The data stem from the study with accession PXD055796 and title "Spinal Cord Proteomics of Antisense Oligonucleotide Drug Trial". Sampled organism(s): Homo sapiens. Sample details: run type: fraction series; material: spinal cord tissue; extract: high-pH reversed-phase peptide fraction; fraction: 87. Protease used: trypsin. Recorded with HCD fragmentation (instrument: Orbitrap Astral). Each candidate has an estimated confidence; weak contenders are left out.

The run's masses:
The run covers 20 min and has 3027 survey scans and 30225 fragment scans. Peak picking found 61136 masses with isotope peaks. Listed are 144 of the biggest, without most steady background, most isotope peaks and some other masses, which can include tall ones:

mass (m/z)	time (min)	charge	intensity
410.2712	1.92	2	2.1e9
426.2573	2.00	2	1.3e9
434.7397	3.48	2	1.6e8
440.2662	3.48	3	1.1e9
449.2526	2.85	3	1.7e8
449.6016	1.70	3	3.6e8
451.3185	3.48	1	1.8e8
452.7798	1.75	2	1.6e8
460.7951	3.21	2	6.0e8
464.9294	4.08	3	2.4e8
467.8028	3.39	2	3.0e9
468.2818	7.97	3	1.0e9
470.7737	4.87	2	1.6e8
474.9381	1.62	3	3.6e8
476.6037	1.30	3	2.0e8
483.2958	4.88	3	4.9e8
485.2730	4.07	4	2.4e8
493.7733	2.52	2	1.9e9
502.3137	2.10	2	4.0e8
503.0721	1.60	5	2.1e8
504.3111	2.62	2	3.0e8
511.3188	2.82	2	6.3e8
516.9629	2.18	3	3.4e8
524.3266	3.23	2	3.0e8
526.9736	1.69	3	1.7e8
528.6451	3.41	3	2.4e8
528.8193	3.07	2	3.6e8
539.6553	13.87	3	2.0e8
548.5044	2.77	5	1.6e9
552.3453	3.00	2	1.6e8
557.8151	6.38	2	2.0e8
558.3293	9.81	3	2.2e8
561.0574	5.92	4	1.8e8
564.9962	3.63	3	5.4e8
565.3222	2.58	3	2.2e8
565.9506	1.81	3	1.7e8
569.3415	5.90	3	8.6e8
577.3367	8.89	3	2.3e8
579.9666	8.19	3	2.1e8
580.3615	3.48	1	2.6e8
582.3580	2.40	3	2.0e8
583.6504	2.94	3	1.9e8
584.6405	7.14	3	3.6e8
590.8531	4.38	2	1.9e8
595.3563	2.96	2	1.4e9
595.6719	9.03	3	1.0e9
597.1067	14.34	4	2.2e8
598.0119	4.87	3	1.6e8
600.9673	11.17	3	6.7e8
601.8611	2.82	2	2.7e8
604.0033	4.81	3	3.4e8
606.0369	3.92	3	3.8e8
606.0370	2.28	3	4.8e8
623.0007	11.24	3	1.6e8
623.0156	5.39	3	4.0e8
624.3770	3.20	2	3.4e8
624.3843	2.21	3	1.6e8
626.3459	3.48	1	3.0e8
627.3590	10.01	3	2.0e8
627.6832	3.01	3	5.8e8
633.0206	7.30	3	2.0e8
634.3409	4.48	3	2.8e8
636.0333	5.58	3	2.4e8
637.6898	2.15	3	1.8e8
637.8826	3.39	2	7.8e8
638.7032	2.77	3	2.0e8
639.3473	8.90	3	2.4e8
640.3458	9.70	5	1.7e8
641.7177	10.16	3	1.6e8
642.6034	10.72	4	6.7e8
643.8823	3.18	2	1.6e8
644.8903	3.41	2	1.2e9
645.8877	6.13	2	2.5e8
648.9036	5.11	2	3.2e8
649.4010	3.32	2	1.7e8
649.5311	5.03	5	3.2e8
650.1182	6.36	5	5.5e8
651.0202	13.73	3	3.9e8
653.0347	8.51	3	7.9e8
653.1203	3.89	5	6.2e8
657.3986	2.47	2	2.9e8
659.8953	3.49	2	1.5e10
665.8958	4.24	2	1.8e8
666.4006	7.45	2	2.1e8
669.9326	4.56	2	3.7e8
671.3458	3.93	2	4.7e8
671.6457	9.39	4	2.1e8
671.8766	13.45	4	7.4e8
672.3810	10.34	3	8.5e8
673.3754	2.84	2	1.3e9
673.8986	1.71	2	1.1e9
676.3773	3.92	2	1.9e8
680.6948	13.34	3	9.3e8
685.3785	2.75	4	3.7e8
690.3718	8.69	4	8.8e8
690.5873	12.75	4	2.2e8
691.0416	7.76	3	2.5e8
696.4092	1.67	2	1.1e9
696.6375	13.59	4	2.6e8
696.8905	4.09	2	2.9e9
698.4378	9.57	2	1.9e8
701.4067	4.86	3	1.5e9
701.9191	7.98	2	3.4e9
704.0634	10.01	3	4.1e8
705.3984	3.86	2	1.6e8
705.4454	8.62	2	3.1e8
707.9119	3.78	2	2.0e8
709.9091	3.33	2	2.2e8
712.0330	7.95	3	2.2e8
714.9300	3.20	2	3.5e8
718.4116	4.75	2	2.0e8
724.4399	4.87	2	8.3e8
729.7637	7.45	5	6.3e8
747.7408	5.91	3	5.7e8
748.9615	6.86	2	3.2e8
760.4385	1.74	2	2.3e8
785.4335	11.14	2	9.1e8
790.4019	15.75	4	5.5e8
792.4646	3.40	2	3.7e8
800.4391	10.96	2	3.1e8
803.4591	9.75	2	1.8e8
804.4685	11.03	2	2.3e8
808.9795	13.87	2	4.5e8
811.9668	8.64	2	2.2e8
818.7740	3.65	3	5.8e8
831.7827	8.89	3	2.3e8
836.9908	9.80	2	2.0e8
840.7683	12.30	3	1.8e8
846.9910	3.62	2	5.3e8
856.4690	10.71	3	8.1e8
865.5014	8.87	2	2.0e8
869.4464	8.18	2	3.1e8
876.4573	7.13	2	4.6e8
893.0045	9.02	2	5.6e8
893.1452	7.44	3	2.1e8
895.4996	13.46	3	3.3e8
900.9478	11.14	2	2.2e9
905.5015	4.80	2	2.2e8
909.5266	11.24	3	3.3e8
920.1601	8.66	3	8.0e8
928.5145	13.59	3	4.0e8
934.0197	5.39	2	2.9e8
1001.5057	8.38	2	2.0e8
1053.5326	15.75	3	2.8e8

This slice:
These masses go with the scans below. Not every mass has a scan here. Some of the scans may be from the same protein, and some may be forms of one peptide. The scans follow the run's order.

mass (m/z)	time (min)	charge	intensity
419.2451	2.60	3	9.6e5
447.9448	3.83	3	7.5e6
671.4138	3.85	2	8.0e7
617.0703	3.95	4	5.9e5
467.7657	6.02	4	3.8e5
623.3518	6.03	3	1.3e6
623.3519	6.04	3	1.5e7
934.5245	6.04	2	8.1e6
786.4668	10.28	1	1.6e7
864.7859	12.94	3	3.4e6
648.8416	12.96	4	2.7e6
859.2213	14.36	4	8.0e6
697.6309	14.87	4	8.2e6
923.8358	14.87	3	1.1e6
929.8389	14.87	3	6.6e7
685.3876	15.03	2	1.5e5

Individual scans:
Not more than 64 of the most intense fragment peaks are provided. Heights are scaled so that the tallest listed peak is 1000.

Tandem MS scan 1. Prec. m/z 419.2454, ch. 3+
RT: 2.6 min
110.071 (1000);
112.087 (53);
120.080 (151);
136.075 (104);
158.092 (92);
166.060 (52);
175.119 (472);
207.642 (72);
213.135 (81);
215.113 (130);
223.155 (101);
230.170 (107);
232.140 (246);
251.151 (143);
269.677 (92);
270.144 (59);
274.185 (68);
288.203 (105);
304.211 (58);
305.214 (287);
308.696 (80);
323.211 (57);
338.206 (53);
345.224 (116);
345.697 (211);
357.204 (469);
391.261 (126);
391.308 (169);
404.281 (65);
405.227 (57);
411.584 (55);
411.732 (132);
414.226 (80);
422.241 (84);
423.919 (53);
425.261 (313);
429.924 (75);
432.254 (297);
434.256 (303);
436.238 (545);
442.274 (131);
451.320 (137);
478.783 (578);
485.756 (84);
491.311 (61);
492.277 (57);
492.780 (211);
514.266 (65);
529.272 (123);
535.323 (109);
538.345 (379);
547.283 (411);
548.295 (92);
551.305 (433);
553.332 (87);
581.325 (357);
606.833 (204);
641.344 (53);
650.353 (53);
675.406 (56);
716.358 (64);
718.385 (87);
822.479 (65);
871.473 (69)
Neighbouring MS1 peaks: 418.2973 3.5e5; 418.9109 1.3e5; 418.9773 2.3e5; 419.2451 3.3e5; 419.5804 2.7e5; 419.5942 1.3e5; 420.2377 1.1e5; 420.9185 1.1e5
Ions assigned:
175.119 → y1
288.203 → y2
425.261 → y3
213.135 → y3²⁺
538.345 → y4
269.677 → y4²⁺
675.406 → y5
338.206 → y5²⁺
822.479 → y6
434.256 → b1
581.325 → b2
718.385 → b3
158.092 → y1-NH3
553.332 → a2
110.071 → Imm-H
112.087 → Imm-R-NH3
120.080 → Imm-F
305.214 → tag ion
Likeliest peptide: [TMTpro]-EFHLHLR [99%]
From: Complement C4-A (C4A, P0C0L4) (or a close relative)

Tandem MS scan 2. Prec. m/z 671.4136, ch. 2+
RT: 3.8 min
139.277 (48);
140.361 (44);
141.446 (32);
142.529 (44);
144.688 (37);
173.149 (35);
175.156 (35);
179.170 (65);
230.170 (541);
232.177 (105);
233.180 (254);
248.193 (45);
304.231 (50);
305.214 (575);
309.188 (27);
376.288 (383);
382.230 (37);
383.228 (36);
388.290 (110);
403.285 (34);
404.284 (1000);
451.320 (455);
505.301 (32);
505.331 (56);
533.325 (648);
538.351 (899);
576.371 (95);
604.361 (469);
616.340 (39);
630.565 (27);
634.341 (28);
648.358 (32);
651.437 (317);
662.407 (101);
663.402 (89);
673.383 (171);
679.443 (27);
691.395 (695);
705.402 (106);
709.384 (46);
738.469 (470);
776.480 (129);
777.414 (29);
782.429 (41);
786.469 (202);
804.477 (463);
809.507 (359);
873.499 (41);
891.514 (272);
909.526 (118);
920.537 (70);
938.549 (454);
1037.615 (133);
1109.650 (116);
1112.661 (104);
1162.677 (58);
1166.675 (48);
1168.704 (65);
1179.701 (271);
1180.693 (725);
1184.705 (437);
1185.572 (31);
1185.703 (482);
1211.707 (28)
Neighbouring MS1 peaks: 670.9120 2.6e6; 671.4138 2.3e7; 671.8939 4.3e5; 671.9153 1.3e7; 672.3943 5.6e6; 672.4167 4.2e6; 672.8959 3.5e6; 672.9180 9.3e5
Ions assigned:
451.320 → y1
538.351 → y2
651.437 → y3
738.469 → y4
809.507 → y5
938.549 → y6
404.284 → b1
533.325 → b2
604.361 → b3
691.395 → b4
804.477 → b5
891.514 → b6
920.537 → y6-H2O
673.383 → b4-H2O
786.469 → b5-H2O
873.499 → b6-H2O
376.288 → a1
505.331 → a2
576.371 → a3
663.402 → a4
776.480 → a5
662.407 → precursor-H2O²⁺
305.214 → tag ion
Likeliest peptide: [TMTpro]-VEASISK[TMTpro] [99%]
From: Complement C4-A (C4A, P0C0L4) (or a close relative)

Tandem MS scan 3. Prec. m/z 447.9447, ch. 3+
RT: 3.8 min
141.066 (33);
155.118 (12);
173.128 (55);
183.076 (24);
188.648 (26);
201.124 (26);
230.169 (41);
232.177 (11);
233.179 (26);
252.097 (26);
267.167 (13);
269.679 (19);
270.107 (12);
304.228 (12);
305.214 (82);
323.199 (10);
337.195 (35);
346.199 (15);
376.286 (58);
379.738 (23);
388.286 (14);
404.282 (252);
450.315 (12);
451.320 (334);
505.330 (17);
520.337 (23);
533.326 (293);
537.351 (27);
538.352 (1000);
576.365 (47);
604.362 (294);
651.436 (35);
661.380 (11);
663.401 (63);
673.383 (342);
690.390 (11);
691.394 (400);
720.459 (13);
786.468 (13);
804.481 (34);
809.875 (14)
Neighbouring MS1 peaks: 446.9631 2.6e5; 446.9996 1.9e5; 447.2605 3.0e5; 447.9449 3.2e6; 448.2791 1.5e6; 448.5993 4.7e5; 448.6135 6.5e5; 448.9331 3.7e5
The same neutral mass as scan 2, at another charge and at about the same time. Shared peaks include that scan's b1, b2, b3, b4, b5, y1, y2 and y3.
Ions assigned:
451.320 → y1
538.352 → y2
269.679 → y2²⁺
651.436 → y3
404.282 → b1
533.326 → b2
604.362 → b3
691.394 → b4
804.481 → b5
520.337 → y2-H2O
720.459 → y4-H2O
673.383 → b4-H2O
786.468 → b5-H2O
376.286 → a1
505.330 → a2
576.365 → a3
663.401 → a4
173.128 → int. SI-CO
201.124 → int. SI
305.214 → tag ion
Likeliest peptide: [TMTpro]-VEASISK[TMTpro] [99%]
From: Complement C4-A (C4A, P0C0L4) (or a close relative)

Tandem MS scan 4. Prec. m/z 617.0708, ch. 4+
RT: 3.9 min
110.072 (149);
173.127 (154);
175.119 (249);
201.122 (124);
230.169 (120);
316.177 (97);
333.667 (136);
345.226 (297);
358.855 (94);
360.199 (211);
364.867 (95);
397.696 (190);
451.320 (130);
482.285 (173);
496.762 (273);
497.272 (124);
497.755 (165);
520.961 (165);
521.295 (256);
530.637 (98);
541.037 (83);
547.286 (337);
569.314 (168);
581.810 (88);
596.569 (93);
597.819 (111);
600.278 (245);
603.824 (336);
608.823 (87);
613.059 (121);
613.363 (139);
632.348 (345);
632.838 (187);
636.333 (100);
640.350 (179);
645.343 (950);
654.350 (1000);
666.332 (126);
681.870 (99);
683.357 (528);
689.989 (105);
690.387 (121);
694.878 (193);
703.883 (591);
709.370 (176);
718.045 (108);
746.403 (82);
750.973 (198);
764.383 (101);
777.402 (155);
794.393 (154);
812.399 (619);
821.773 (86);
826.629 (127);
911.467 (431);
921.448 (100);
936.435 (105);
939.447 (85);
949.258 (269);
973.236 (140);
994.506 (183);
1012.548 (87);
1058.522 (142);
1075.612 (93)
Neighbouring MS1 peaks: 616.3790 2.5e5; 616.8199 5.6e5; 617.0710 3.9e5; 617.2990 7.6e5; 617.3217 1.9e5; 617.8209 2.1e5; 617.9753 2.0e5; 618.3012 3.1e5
Ions assigned:
175.119 → y1
345.226 → y3
482.285 → y4
569.314 → y5
683.357 → y6
812.399 → y7
911.467 → y8
794.393 → y14²⁺
496.762 → b6²⁺
547.286 → b7²⁺
603.824 → b8²⁺
654.350 → b9²⁺
703.883 → b10²⁺
777.402 → b11²⁺
666.332 → y6-NH3
333.667 → y6-NH3²⁺
397.696 → y7-H2O²⁺
994.506 → y9-CH4SO
645.343 → b9-H2O²⁺
694.878 → b10-H2O²⁺
173.127 → int. TV-CO
201.122 → int. TV
110.072 → Imm-H
Likeliest peptide: [TMTpro]-MRPSTDTITVM[Oxidation]VENSHGLR selected as M+1 [99%]
From: Complement C4-A (C4A, P0C0L4) (or a close relative)

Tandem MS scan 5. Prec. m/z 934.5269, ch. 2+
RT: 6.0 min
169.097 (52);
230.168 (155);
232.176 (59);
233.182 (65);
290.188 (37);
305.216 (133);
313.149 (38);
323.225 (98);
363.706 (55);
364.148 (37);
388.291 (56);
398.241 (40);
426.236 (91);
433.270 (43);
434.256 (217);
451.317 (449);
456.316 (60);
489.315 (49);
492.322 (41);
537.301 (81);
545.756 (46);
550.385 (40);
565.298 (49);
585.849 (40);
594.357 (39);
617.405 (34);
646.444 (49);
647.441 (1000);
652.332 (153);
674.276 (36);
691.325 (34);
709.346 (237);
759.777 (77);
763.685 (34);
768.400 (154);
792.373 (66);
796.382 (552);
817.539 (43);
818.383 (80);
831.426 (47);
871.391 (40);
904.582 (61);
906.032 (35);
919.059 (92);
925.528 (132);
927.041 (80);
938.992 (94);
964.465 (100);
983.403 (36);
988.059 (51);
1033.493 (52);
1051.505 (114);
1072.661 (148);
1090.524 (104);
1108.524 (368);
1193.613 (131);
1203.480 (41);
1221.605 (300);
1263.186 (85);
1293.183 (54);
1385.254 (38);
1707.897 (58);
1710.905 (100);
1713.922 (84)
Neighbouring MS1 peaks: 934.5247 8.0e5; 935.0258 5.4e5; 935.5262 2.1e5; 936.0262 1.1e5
Ions assigned:
451.317 → y1
550.385 → y2
647.441 → y3
817.539 → y5
904.582 → y6
1072.661 → y8
434.256 → b1
565.298 → b2
652.332 → b3
709.346 → b4
796.382 → b5
964.465 → b7
1051.505 → b8
1108.524 → b9
1221.605 → b10
1033.493 → b8-H2O
1090.524 → b9-H2O
537.301 → a2
1193.613 → a10
925.528 → precursor-H2O²⁺
169.097 → int. PA
313.149 → int. GSPA
426.236 → int. PASGI
305.216 → tag ion
Likeliest peptide: [TMTpro]-EMSGSPASGIPVK[TMTpro] [99%]
From: Complement C4-A (C4A, P0C0L4) (or a close relative)

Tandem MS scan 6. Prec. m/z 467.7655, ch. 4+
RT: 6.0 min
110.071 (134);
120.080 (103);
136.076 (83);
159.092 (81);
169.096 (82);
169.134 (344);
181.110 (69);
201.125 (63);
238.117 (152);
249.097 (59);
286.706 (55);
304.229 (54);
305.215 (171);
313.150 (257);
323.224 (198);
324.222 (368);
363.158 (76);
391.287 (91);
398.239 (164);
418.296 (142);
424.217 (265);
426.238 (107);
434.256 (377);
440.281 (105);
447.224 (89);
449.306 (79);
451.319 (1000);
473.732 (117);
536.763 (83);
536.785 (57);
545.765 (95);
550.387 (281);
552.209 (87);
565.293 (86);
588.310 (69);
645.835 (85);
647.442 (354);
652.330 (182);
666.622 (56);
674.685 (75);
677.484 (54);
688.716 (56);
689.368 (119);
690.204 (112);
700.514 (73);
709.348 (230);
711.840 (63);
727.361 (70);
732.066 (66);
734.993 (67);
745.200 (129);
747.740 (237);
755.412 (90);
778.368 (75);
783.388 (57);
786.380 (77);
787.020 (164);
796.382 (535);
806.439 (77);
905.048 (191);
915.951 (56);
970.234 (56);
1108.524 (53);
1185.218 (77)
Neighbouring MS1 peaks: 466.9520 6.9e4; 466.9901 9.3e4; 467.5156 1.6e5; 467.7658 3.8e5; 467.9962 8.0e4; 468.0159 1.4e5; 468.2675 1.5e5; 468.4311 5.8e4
Same neutral mass as scan 5, at another charge and at about the same time. Recurring here: scan 5's b2, b3, b4, b5, b9, y1, y2 and y3.
Ions assigned:
451.319 → y1
550.387 → y2
647.442 → y3
324.222 → y3²⁺
434.256 → b1
565.293 → b2
652.330 → b3
709.348 → b4
796.382 → b5
1108.524 → b9
778.368 → b5-H2O
313.150 → int. GSPA
305.215 → tag ion
Likeliest peptide: [TMTpro]-EMSGSPASGIPVK[TMTpro] [99%]
From: Complement C4-A (C4A, P0C0L4) (or a close relative)

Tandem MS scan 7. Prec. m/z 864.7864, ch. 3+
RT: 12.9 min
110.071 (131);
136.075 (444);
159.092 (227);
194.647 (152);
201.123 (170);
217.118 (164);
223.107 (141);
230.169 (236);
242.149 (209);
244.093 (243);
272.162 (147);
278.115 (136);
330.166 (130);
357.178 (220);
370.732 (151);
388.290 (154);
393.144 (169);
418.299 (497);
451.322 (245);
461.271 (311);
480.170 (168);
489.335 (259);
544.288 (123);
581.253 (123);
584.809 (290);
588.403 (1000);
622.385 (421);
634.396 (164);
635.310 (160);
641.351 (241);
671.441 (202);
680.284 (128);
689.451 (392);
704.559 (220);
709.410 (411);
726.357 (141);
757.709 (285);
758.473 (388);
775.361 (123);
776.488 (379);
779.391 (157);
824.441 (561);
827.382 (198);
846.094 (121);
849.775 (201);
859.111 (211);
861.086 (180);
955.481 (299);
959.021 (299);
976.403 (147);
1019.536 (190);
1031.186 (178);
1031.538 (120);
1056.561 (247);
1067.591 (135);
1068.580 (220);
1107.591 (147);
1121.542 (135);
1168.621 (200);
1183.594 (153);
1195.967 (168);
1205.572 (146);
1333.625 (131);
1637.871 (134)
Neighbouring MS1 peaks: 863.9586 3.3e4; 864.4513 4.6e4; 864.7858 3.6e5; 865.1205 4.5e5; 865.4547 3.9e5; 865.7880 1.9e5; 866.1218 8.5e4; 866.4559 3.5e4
Ions assigned:
451.322 → y1
622.385 → y3
709.410 → y4
824.441 → y5
955.481 → y6
1068.580 → y7
1183.594 → y8
418.299 → b1
489.335 → b2
588.403 → b3
689.451 → b4
776.488 → b5
1168.621 → b8
1637.871 → b12
671.441 → b4-H2O
758.473 → b5-H2O
859.111 → precursor-NH3³⁺
201.123 → int. VT
242.149 → int. IQ
244.093 → int. QD
272.162 → int. AVT
278.115 → int. YN
357.178 → int. DIQ
393.144 → int. YND
480.170 → int. SYND
136.075 → Imm-Y
Likeliest peptide: [TMTpro]-LAVTSYNDIQDLMDSGNK[TMTpro] [99%]
From: Kinesin-like protein KIF1A (KIF1A, Q12756)

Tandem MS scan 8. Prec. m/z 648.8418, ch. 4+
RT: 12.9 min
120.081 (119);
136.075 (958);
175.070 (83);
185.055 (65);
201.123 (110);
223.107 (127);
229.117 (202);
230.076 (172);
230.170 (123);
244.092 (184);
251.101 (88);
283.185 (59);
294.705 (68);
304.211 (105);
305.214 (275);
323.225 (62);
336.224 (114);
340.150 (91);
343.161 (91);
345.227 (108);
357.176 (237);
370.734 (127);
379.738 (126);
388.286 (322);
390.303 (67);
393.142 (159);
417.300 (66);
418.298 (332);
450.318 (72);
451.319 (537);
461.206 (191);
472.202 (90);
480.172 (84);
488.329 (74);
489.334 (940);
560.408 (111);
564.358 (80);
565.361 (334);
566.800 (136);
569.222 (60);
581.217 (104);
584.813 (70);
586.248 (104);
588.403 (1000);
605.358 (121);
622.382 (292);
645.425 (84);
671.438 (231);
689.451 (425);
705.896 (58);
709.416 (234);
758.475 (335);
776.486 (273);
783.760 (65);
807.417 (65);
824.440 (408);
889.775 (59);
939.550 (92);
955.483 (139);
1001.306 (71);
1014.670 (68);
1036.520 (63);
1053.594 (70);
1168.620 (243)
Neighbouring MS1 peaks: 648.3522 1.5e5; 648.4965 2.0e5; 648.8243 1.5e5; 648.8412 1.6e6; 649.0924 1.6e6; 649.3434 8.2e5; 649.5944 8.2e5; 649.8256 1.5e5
Same neutral mass as scan 7, at another charge and at about the same time. Shared peaks include scan 7's b4, b5, b8, y1, y3, y4, y5 and y6.
Ions assigned:
451.319 → y1
565.361 → y2
283.185 → y2²⁺
622.382 → y3
709.416 → y4
824.440 → y5
955.483 → y6
418.298 → b1
489.334 → b2
588.403 → b3
689.451 → b4
776.486 → b5
939.550 → b6
1053.594 → b7
1168.620 → b8
605.358 → y3-NH3
807.417 → y5-NH3
671.438 → b4-H2O
758.475 → b5-H2O
390.303 → a1
560.408 → a3
201.123 → int. VT
223.107 → int. SY-CO
229.117 → int. DI
230.076 → int. ND
244.092 → int. QD
251.101 → int. SY
343.161 → int. NDI
357.176 → int. DIQ
393.142 → int. YND
472.202 → int. DIQD
480.172 → int. SYND
136.075 → Imm-Y
305.214 → tag ion
Likeliest peptide: [TMTpro]-LAVTSYNDIQDLMDSGNK[TMTpro] [99%]
From: Kinesin-like protein KIF1A (KIF1A, Q12756)

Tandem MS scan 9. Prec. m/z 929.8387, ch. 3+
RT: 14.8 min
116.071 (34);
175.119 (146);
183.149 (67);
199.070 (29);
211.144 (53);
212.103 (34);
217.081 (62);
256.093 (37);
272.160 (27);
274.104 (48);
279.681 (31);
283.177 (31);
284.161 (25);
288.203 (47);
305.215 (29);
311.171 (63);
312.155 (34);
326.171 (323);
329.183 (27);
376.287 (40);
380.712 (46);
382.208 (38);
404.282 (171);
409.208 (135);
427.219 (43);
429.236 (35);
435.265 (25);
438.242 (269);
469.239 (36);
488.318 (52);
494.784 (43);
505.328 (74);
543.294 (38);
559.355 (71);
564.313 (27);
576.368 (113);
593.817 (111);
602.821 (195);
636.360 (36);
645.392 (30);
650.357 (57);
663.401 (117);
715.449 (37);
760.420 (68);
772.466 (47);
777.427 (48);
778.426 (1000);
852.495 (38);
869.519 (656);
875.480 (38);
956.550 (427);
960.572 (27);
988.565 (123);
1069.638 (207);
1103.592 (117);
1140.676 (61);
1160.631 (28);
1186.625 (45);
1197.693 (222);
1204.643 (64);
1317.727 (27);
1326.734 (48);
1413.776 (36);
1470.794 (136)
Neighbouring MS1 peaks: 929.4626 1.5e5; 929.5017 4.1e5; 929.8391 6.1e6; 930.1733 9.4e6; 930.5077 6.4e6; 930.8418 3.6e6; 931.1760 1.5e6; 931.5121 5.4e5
Ions assigned:
175.119 → y1
288.203 → y2
488.318 → y4
559.355 → y5
715.449 → y7
772.466 → y8
869.519 → y9
435.265 → y9²⁺
956.550 → y10
1069.638 → y11
1140.676 → y12
1197.693 → y13
1326.734 → y14
1413.776 → y15
1470.794 → y16
404.282 → b1
505.328 → b2
576.368 → b3
663.401 → b4
778.426 → b5
875.480 → b6
988.565 → b7
1103.592 → b8
1204.643 → b9
1317.727 → b10
852.495 → y9-NH3
645.392 → b4-H2O
760.420 → b5-H2O
1186.625 → b9-H2O
376.287 → a1
960.572 → a7
183.149 → int. PL-CO
199.070 → int. DT-H2O
211.144 → int. PL
212.103 → int. PGG
217.081 → int. DT
256.093 → int. ASD-H2O
272.160 → int. TLG
274.104 → int. ASD
311.171 → int. PGGV
326.171 → int. DPL
329.183 → int. GALS
382.208 → int. PGGVA
427.219 → int. PLDT
469.239 → int. PGGVAS
305.215 → tag ion
Likeliest peptide: [TMTpro]-VTASDPLDTLGSEGALSPGGVASLLR [99%]
From: Complement C4-A (C4A, P0C0L4) (or a close relative)

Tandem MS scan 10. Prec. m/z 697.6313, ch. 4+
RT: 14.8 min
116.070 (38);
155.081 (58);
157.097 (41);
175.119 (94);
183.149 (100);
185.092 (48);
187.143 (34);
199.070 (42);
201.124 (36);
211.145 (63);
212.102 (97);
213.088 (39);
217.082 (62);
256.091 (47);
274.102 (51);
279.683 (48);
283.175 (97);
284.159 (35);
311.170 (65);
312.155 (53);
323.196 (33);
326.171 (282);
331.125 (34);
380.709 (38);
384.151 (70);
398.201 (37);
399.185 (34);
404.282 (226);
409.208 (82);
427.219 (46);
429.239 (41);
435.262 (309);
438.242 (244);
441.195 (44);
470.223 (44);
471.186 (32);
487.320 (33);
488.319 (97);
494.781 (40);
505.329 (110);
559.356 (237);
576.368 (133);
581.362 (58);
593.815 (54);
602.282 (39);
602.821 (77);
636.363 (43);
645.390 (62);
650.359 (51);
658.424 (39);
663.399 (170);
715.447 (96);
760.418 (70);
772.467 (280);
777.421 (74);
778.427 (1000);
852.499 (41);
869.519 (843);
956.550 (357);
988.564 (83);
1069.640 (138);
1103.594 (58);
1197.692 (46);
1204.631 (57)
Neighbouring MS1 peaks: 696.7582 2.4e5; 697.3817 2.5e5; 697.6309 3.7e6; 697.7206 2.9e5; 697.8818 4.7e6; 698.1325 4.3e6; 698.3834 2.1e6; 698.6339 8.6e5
The same neutral mass as scan 9, in a different charge state and at about the same time. Recurring here: that scan's y5, y7, y8, y9, y9²⁺, y10, y11 and y13.
Ions assigned:
175.119 → y1
488.319 → y4
559.356 → y5
658.424 → y6
715.447 → y7
772.467 → y8
869.519 → y9
435.262 → y9²⁺
956.550 → y10
1069.640 → y11
1197.692 → y13
404.282 → b1
505.329 → b2
576.368 → b3
663.399 → b4
778.427 → b5
988.564 → b7
1103.594 → b8
1204.631 → b9
852.499 → y9-NH3
487.320 → b2-H2O
645.390 → b4-H2O
760.418 → b5-H2O
155.081 → int. PG
157.097 → int. GV
183.149 → int. PL-CO
185.092 → int. SP
199.070 → int. DT-H2O
201.124 → int. LS
211.145 → int. PL
212.102 → int. PGG
213.088 → int. DP
217.082 → int. DT
256.091 → int. ASD-H2O
274.102 → int. ASD
311.170 → int. PGGV
326.171 → int. DPL
331.125 → int. GSEG
427.219 → int. PLDT
441.195 → int. DPLD
Likeliest peptide: [TMTpro]-VTASDPLDTLGSEGALSPGGVASLLR [99%]
From: Complement C4-A (C4A, P0C0L4) (or a close relative)

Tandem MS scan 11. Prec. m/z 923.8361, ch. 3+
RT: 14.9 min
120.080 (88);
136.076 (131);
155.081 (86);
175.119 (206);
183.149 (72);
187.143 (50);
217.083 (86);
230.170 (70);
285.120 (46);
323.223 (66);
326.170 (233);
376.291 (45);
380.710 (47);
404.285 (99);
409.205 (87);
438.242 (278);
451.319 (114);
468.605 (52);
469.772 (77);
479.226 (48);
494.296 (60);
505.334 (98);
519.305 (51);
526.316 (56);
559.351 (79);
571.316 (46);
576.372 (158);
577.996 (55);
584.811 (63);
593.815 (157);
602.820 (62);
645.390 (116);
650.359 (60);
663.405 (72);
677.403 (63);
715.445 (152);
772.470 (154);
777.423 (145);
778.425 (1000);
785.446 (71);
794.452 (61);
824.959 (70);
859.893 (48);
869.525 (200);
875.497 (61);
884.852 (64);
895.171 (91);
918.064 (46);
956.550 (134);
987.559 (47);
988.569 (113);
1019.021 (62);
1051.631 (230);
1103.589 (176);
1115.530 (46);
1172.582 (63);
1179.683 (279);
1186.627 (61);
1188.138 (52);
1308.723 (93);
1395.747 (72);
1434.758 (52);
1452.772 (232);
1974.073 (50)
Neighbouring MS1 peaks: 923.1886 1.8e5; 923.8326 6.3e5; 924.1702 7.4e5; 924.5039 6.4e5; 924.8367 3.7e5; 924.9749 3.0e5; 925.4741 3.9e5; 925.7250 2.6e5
Ions assigned:
175.119 → y1
559.351 → y5
715.445 → y7
772.470 → y8
869.525 → y9
469.772 → y10²⁺
1051.631 → y11
526.316 → y11²⁺
1179.683 → y13
1308.723 → y14
1395.747 → y15
1452.772 → y16
404.285 → b1
505.334 → b2
576.372 → b3
663.405 → b4
778.425 → b5
875.497 → b6
988.569 → b7
1103.589 → b8
1434.758 → y16-H2O
824.959 → y18-H2O²⁺
1974.073 → y21-H2O
645.390 → b4-H2O
1186.627 → b9-H2O
376.291 → a1
155.081 → int. PG
217.083 → int. DT
326.170 → int. DPL
Likeliest peptide: [TMTpro]-VTASDPLDTLGSEGALS[Dehydrated]PGGVASLLR [40%]
From: Complement C4-A (C4A, P0C0L4) (or a close relative), if the peptide is right

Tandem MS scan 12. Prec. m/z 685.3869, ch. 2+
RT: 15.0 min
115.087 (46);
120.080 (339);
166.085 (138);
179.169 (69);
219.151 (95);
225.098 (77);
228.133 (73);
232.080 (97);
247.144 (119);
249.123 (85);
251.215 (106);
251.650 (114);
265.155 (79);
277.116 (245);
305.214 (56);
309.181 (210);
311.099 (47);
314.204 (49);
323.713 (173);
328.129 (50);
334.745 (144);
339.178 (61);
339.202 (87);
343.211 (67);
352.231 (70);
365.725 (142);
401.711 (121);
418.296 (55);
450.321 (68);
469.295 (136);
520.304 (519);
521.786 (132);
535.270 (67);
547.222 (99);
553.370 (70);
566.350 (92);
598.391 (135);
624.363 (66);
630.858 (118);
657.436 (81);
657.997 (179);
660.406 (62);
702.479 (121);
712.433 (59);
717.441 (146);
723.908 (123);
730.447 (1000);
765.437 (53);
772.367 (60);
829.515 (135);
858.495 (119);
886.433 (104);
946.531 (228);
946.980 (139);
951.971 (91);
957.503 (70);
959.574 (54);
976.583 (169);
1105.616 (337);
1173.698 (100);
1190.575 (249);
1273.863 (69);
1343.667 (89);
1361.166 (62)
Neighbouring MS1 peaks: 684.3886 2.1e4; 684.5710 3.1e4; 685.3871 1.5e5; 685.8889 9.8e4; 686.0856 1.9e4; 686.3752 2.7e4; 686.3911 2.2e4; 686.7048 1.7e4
Ions assigned:
166.085 → y1
265.155 → y2
520.304 → b2
730.447 → b4
829.515 → b5
976.583 → b6
1105.616 → b7
247.144 → y2-H2O
712.433 → b4-H2O
339.202 → int. QPI
120.080 → Imm-F
305.214 → tag ion
Likeliest peptide: [TMTpro]-SQPIVFEVF [99%]
From: Kinesin-like protein KIF1A (KIF1A, Q12756)

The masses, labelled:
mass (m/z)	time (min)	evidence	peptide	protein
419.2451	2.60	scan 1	[TMTpro]-EFHLHLR	C4A (or a close relative)
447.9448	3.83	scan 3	[TMTpro]-VEASISK[TMTpro]	C4A (or a close relative)
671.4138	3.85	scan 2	[TMTpro]-VEASISK[TMTpro]	C4A (or a close relative)
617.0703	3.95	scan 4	[TMTpro]-MRPSTDTITVM[Oxidation]VENSHGLR selected as M+1	C4A (or a close relative)
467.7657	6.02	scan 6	[TMTpro]-EMSGSPASGIPVK[TMTpro]	C4A (or a close relative)
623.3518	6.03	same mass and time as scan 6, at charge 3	[TMTpro]-EMSGSPASGIPVK[TMTpro]	C4A (or a close relative)
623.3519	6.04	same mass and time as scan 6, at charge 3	[TMTpro]-EMSGSPASGIPVK[TMTpro]	C4A (or a close relative)
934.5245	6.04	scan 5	[TMTpro]-EMSGSPASGIPVK[TMTpro]	C4A (or a close relative)
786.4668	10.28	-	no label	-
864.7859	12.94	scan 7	[TMTpro]-LAVTSYNDIQDLMDSGNK[TMTpro]	KIF1A
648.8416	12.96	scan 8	[TMTpro]-LAVTSYNDIQDLMDSGNK[TMTpro]	KIF1A
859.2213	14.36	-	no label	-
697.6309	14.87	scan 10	[TMTpro]-VTASDPLDTLGSEGALSPGGVASLLR	C4A (or a close relative)
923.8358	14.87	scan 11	[TMTpro]-VTASDPLDTLGSEGALS[Dehydrated]PGGVASLLR (only a guess)	C4A (or a close relative), if the peptide is right
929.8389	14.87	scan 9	[TMTpro]-VTASDPLDTLGSEGALSPGGVASLLR	C4A (or a close relative)
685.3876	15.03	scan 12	[TMTpro]-SQPIVFEVF	KIF1A

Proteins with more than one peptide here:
- Scans 1, 2, 3, 4, 5, 6, 9 and 10: 5 peptides of Complement C4-A (C4A, P0C0L4). These scans cover residues 167-185, 392-404, 832-838, 980-1005 and 1168-1174 of its 1744 residues. Each could also come from a close relative. Scan 11 may belong here too.
- Scans 7, 8 and 12: 2 peptides of Kinesin-like protein KIF1A (KIF1A, Q12756). These scans cover residues 184-201 and 1069-1077 of its 1690 residues.